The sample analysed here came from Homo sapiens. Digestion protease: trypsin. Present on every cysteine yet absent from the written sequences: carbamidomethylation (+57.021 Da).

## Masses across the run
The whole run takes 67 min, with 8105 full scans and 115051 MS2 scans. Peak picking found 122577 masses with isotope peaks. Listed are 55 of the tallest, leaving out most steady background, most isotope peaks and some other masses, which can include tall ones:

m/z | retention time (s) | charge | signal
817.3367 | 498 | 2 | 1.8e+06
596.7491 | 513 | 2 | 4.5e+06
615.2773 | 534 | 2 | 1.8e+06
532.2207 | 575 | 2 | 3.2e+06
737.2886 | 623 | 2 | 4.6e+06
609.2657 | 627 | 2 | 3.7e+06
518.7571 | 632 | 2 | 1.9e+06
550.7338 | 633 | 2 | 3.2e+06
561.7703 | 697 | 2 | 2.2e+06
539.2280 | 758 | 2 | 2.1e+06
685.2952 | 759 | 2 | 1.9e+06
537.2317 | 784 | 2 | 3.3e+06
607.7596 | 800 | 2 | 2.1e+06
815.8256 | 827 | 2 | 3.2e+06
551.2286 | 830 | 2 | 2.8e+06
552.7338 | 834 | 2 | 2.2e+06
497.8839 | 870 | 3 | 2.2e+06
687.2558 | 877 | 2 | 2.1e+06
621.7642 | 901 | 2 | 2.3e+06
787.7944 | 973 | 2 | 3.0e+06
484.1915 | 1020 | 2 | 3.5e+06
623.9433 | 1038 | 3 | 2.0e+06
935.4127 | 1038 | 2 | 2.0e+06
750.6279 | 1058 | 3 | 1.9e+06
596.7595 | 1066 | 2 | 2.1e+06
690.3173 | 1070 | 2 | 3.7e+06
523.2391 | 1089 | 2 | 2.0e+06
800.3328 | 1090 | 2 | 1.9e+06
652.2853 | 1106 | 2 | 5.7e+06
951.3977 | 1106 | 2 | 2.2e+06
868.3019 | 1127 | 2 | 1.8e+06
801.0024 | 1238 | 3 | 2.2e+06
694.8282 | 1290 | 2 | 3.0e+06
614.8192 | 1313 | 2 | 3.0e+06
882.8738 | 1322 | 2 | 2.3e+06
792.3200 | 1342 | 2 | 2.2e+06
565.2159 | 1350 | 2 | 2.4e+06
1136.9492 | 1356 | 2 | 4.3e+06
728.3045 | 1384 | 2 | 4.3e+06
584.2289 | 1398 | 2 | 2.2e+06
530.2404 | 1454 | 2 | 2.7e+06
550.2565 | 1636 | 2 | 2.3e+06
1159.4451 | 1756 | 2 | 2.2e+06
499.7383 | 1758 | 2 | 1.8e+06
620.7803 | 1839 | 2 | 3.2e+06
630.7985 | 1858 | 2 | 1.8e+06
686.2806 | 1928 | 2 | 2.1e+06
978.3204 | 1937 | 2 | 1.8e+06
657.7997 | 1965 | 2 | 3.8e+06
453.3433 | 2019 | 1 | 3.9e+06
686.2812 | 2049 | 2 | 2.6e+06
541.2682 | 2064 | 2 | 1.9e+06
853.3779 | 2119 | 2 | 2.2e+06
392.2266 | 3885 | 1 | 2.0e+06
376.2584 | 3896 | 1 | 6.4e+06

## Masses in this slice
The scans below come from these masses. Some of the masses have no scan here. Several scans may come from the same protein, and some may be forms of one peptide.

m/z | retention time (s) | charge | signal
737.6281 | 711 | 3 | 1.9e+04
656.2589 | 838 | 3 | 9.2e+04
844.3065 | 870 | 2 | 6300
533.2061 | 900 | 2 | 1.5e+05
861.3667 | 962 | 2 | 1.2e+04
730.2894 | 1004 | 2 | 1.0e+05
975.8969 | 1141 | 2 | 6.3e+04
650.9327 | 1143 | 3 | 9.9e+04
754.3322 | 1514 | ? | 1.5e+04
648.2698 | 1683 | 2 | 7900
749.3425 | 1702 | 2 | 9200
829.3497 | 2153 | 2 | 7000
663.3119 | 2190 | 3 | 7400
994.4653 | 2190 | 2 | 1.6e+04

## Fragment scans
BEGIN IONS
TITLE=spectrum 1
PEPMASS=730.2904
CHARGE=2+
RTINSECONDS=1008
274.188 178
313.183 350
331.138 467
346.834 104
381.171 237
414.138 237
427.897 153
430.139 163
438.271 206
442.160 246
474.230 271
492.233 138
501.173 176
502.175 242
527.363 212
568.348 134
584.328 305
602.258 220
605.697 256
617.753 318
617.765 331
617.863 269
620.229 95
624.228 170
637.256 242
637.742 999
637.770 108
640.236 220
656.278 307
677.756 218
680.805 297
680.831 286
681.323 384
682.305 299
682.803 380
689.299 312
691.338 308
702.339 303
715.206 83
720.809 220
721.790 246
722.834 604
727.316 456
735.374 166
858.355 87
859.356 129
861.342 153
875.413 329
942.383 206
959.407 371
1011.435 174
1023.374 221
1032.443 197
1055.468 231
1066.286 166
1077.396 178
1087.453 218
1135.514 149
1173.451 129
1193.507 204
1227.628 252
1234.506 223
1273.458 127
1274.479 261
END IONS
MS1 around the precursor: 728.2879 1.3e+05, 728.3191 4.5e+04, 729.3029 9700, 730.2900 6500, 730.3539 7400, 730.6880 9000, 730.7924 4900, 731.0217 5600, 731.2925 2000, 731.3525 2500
Interpreted peaks: 727.32 is y6, 858.36 is y7 +M, 959.41 is y8 +T, 1273.46 is y10 +Y[Phospho]A, 430.14 is b3 +SVY[Phospho], 501.17 is b4 +A, 942.38 is y8-NH3, 677.76 is y11-H2O^2+
Best hit: SVY[Phospho]ATMGDHENR
Posterior probability: 65%
Close rivals: S[Phospho]VYATMGDHENR (25%)
From: Msx2-interacting protein (SPEN, Q96T58)

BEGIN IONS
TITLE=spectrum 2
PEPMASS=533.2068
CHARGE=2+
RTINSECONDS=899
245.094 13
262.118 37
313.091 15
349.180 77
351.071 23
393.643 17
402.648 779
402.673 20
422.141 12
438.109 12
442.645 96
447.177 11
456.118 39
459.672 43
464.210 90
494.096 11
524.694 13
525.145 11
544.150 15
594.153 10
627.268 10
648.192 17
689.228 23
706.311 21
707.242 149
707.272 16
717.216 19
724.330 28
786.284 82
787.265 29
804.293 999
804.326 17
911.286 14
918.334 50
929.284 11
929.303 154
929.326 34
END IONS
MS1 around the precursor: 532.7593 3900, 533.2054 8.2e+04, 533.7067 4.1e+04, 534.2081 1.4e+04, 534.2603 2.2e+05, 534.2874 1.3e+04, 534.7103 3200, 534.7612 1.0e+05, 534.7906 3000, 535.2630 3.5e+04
Interpreted peaks: 349.18 is y3 +SSR, 464.21 is y4 +D, 707.24 is y5 +Y[Phospho], 804.29 is y6 +P, 402.65 is y6^2+, 918.33 is y7 +N, 459.67 is y7^2+, 262.12 is b2 +FN, 447.18 is y4-NH3, 689.23 is y5-H2O, 786.28 is y6-H2O, 787.27 is y6-NH3, 393.64 is y6-H2O^2+, 245.09 is b2-NH3, 524.69 is parent-NH3^2+, 456.12 is int(PY[Phospho]D)
Best hit: FNPY[Phospho]DSSR
Posterior probability: 99%
Close rivals: none close
From: Msx2-interacting protein (SPEN, Q96T58)

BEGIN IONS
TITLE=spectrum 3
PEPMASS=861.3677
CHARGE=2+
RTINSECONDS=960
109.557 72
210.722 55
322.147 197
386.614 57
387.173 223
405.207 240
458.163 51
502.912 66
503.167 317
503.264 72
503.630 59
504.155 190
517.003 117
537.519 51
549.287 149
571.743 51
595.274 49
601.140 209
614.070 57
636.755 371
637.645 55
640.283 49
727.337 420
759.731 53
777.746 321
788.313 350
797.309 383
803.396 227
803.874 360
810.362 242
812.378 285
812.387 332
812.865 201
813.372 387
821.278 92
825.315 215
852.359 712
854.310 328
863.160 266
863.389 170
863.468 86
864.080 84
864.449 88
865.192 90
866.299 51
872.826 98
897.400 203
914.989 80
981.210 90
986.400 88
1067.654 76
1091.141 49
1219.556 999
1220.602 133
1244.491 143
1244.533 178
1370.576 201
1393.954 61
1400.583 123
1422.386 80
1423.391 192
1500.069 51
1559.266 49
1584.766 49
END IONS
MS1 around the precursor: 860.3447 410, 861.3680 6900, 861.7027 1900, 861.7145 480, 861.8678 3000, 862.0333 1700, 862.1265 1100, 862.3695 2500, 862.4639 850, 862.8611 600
Interpreted peaks: -
Best hit: none found

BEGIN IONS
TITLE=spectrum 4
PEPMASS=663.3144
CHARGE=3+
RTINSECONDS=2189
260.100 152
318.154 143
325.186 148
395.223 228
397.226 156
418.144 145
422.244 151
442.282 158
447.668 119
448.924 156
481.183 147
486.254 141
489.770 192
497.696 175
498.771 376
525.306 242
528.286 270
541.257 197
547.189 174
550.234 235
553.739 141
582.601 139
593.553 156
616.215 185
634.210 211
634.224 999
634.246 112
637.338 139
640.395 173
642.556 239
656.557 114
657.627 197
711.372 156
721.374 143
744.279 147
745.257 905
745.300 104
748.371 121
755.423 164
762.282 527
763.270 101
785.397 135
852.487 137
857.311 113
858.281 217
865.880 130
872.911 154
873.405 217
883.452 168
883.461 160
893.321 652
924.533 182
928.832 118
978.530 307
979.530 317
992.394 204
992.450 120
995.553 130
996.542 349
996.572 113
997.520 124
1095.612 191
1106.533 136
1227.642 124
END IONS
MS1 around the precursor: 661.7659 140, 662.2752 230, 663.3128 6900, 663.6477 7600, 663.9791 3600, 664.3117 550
Interpreted peaks: 418.14 is y2 +Y[Phospho]R, 547.19 is y3 +E, 634.22 is y4 +S, 762.28 is y5 +Q, 893.32 is y6 +M, 992.39 is y7 +V, 872.91 is y14^2+, 883.45 is b9, 996.54 is b10 +L, 1095.61 is b11 +V, 616.22 is y4-H2O, 744.28 is y5-H2O, 745.26 is y5-NH3, 422.24 is b5-H2O, 637.34 is b7-H2O, 978.53 is b10-H2O, 657.63 is parent-NH3^3+, 325.19 is int(PVQ), 873.41 is y14^2+ M+1, 979.53 is b10-H2O M+1
Best hit: ATAPVQSEVLVMQSEY[Phospho]R
Posterior probability: 99%
Close rivals: none close
From: Msx2-interacting protein (SPEN, Q96T58)

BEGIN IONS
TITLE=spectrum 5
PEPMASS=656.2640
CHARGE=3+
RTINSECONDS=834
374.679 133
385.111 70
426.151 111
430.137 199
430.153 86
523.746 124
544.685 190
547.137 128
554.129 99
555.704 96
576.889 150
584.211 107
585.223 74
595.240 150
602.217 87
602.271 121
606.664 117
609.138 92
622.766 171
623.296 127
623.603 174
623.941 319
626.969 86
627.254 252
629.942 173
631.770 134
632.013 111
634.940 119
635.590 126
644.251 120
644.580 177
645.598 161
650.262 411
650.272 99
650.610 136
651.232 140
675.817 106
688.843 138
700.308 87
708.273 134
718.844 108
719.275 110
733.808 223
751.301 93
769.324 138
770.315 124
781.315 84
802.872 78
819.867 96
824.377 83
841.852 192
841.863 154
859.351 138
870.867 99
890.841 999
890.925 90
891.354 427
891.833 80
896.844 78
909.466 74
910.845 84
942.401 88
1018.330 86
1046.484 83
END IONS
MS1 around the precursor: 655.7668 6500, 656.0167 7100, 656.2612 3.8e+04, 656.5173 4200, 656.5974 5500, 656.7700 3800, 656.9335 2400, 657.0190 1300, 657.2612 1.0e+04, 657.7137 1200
Interpreted peaks: 1046.48 is y8, 523.75 is y8^2+, 733.81 is y12^2+, 769.32 is y13^2+ +A, 890.84 is y14^2+ +Y[Phospho], 627.25 is y15^3+ +V, 430.14 is b3 +SVY[Phospho], 602.22 is b5 +AT, 651.23 is b11^2+, 910.85 is b15^2+, 841.85 is y14-H3PO4^2+, 584.21 is b5-H2O, 623.60 is parent-H3PO4^3+, 650.26 is parent-H2O^3+, 623.94 is parent-H3PO4^3+ M+1
Best hit: SVY[Phospho]ATM[Oxidation]GDHENRS[Phospho]PVK
Posterior probability: 90%
Close rivals: none close
From: Msx2-interacting protein (SPEN, Q96T58)

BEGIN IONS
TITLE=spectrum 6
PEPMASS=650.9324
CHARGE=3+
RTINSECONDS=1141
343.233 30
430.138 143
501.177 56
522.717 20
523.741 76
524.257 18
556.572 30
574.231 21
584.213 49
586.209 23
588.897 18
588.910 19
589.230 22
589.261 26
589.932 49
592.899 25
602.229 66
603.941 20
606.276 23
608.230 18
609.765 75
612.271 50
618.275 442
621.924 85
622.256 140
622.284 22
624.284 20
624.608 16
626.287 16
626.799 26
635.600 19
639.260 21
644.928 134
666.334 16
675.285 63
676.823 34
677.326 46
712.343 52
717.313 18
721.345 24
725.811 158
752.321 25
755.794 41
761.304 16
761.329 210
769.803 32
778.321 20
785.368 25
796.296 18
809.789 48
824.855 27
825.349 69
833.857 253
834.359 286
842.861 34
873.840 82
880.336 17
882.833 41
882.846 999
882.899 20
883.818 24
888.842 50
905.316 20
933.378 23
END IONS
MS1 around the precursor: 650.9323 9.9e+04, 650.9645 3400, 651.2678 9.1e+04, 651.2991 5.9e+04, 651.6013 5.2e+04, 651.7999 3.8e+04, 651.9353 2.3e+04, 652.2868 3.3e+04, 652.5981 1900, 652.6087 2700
Relative to scan 5, the neutral mass is about 15.99 Da lighter. The peaks in common include that scan's b3, b5 and y8^2+. Shifted by that mass, divided by the ion's charge: scan 5's y12^2+ to 725.81, y13^2+ to 761.33, y14^2+ to 882.85, y15^3+ to 621.92.
Interpreted peaks: 343.23 is y3 +PVK, 666.33 is y5 +RS[Phospho], 523.74 is y8^2+ +HEN, 609.77 is y10^2+ +GD, 675.29 is y11^2+ +M, 725.81 is y12^2+ +T, 761.33 is y13^2+ +A, 882.85 is y14^2+ +Y[Phospho], 588.90 is y14^3+, 621.92 is y15^3+ +V, 430.14 is b3 +SVY[Phospho], 501.18 is b4 +A, 602.23 is b5 +T, 905.32 is b8 +MGD, 586.21 is b10^2+ +HE, 626.29 is y11-H3PO4^2+, 676.82 is y12-H3PO4^2+, 712.34 is y13-H3PO4^2+, 752.32 is y13-H2O^2+, 833.86 is y14-H3PO4^2+, 873.84 is y14-H2O^2+, 584.21 is b5-H2O, 755.79 is b13-H3PO4^2+, 574.23 is a5, 618.28 is parent-H3PO4^3+, 644.93 is parent-H2O^3+, 589.23 is y14^3+ M+1, 622.26 is y15^3+ M+1, 677.33 is y12-H3PO4^2+ M+1, 834.36 is y14-H3PO4^2+ M+1
Best hit: SVY[Phospho]ATMGDHENRS[Phospho]PVK
Posterior probability: 99%
Close rivals: none close
From: Msx2-interacting protein (SPEN, Q96T58)

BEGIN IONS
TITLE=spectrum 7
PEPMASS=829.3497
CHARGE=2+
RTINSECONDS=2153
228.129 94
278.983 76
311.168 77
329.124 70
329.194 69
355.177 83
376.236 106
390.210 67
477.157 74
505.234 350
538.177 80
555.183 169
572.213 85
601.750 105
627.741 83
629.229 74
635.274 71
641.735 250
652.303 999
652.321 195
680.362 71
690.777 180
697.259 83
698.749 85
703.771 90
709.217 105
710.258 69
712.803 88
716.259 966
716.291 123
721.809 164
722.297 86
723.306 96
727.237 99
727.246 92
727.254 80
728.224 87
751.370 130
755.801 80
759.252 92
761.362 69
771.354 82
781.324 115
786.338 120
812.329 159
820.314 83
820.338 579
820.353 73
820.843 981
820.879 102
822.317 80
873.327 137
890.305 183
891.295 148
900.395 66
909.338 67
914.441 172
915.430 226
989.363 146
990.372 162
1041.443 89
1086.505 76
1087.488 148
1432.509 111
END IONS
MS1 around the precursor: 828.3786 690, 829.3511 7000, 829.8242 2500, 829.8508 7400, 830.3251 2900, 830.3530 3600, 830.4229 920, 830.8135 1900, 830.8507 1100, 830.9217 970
Interpreted peaks: 390.21 is y3 +TNR, 505.23 is y4 +D, 652.30 is y5 +F, 751.37 is y6 +V, 914.44 is y7 +Y, 1086.51 is y9 +GD, 721.81 is y11^2+ +LY[Phospho], 572.21 is b4, 629.23 is b5 +G, 635.27 is y5-NH3, 712.80 is y11-H2O^2+, 311.17 is b3-H2O, 555.18 is b4-NH3, 727.24 is b6-NH3, 890.31 is b7-NH3, 989.36 is b8-NH3, 820.34 is parent-H2O^2+, 820.84 is parent-NH3^2+, 990.37 is b8-NH3 M+1
Best hit: QSLY[Phospho]GDYVFDTNR
Posterior probability: 98%
Close rivals: none close
From: Adenomatous polyposis coli protein (APC, P25054)

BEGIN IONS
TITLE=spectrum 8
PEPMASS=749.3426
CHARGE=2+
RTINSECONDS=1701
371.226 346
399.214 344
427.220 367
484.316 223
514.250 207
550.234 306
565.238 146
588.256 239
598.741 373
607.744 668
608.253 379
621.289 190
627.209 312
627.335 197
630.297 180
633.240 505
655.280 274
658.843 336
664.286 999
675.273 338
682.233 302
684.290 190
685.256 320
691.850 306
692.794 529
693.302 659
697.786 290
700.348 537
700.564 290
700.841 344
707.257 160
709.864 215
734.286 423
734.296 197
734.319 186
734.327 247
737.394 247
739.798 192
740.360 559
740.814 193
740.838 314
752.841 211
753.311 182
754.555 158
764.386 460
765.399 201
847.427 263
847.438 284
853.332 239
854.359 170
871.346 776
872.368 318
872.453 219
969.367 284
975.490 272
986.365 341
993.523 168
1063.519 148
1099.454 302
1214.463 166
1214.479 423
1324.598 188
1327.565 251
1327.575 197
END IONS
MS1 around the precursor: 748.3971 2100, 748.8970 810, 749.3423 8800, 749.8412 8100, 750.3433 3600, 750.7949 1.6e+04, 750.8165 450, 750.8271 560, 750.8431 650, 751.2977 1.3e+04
Interpreted peaks: 633.24 is y4, 734.29 is y5 +T, 871.35 is y6 +H, 986.37 is y7 +D, 1099.45 is y8 +I, 550.23 is y8^2+, 1214.48 is y9 +D, 607.74 is y9^2+, 1327.57 is y10 +I, 664.29 is y10^2+, 692.79 is y11^2+ +G, 627.34 is b6, 764.39 is b7 +H, 853.33 is y6-H2O, 598.74 is y9-H2O^2+, 655.28 is y10-H2O^2+, 684.29 is y11-NH3^2+, 847.43 is b8-H2O, 975.49 is b9-H2O, 1063.52 is b10-NH3, 700.35 is parent-H3PO4^2+, 693.30 is y11^2+ M+1
Best hit: IGIDIDHTQSY[Phospho]R
Posterior probability: 99%
Close rivals: none close
From: Msx2-interacting protein (SPEN, Q96T58)

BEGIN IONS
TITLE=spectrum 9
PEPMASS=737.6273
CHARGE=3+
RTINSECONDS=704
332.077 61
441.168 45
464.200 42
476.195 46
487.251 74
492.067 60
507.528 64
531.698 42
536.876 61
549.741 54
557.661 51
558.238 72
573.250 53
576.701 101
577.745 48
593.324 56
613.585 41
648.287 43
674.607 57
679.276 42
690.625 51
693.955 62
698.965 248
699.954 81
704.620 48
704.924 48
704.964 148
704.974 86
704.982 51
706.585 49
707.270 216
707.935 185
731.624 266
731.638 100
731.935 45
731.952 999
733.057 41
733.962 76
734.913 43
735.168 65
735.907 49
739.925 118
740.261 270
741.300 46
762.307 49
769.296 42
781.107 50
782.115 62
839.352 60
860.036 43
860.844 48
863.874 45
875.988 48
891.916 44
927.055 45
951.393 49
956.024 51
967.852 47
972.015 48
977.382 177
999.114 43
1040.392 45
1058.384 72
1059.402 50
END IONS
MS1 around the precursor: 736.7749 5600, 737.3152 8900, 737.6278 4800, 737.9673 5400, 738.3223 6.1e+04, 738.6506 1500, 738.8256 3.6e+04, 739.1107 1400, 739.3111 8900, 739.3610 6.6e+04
Interpreted peaks: 487.25 is y4, 613.59 is y15^3+, 977.38 is y16^2+ +D, 476.20 is b8^2+, 679.28 is b11^2+ +KT[Phospho]P, 707.27 is y6-H2O, 860.84 is y14-NH3^2+, 704.96 is parent-H3PO4^3+, 731.62 is parent-H2O^3+, 731.95 is parent-NH3^3+
Best hit: QEDTENHPKT[Phospho]PES[Phospho]APENK
Posterior probability: 60%
Close rivals: something else (40%)
From: Msx2-interacting protein (SPEN, Q96T58), if the peptide is right

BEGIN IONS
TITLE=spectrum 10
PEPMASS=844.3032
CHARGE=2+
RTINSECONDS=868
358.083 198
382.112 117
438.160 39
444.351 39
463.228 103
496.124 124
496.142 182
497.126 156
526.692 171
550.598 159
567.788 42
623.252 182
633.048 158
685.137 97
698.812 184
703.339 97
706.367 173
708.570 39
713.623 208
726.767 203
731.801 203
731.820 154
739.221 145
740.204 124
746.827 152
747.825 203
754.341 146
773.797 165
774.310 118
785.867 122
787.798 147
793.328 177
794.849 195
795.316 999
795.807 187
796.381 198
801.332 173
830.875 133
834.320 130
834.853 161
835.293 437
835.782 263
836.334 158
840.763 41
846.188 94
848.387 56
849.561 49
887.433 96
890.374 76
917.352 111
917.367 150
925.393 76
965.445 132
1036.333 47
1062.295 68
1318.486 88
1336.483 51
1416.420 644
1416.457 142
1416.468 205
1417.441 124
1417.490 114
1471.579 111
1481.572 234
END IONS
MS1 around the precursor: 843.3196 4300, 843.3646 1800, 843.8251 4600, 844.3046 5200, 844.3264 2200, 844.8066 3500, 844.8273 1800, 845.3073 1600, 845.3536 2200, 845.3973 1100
Interpreted peaks: 706.37 is y5, 496.12 is b3 +HY[Phospho]D, 739.22 is b5 +QD, 1416.42 is b9, 795.32 is parent-H3PO4^2+, 835.29 is parent-H2O^2+, 835.78 is parent-NH3^2+
Best hit: HY[Phospho]DQDY[Phospho]YRDPR
Posterior probability: 60%
Close rivals: HY[Phospho]DQDYY[Phospho]RDPR (30%)
From: Msx2-interacting protein (SPEN, Q96T58)

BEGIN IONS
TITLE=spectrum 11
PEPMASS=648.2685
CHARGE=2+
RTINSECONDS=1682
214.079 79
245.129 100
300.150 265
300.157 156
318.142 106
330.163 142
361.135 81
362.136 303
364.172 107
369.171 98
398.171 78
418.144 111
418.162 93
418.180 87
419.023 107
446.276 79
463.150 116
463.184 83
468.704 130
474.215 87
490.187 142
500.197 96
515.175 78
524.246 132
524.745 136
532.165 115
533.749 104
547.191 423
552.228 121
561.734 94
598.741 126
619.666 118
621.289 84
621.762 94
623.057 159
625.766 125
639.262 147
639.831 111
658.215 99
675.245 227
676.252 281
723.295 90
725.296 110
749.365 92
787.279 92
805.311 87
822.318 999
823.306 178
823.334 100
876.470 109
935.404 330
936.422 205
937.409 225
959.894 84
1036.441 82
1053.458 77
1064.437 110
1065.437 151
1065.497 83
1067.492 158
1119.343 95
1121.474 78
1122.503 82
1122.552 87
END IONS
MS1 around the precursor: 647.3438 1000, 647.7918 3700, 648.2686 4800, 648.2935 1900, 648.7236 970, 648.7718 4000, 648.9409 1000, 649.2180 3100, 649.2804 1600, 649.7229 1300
Interpreted peaks: 418.14 is y2 +Y[Phospho]R, 547.19 is y3 +E, 675.25 is y4 +Q, 822.32 is y5 +F, 935.40 is y6 +L, 1064.44 is y7 +E, 1121.47 is y8 +G, 361.14 is b4, 474.22 is b5 +L, 621.29 is b6 +F, 658.22 is y4-NH3, 552.23 is y8-H2O^2+, 214.08 is b3-H2O, 639.26 is parent-H2O^2+, 300.16 is int(GEL)
Best hit: SSGELFQEY[Phospho]R
Posterior probability: 99%
Close rivals: none close
From: Msx2-interacting protein (SPEN, Q96T58)

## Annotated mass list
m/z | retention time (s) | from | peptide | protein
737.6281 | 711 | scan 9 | QEDTENHPKT[Phospho]PES[Phospho]APENK (uncertain) | SPEN, if the peptide is right
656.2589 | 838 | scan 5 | SVY[Phospho]ATM[Oxidation]GDHENRS[Phospho]PVK | SPEN
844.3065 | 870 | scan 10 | HY[Phospho]DQDY[Phospho]YRDPR (site uncertain) | SPEN
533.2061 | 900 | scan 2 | FNPY[Phospho]DSSR | SPEN
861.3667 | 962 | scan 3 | no label | -
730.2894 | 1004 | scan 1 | SVY[Phospho]ATMGDHENR (site uncertain) | SPEN
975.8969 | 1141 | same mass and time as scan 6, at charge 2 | SVY[Phospho]ATMGDHENRS[Phospho]PVK | SPEN
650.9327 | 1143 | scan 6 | SVY[Phospho]ATMGDHENRS[Phospho]PVK | SPEN
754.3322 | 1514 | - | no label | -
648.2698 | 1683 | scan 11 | SSGELFQEY[Phospho]R | SPEN
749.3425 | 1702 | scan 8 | IGIDIDHTQSY[Phospho]R | SPEN
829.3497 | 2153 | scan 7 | QSLY[Phospho]GDYVFDTNR | APC
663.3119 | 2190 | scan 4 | ATAPVQSEVLVMQSEY[Phospho]R | SPEN
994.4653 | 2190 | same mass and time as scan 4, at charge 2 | ATAPVQSEVLVMQSEY[Phospho]R | SPEN

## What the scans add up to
- Scans 1, 2, 4, 5, 6, 8, 10 and 11: 7 peptides of Msx2-interacting protein (SPEN, Q96T58). These scans cover residues 164-174, 1159-1170, 1309-1316, 1906-1921, 3169-3185 and 3298-3307 of its 3664 residues. Scan 9 may belong here too.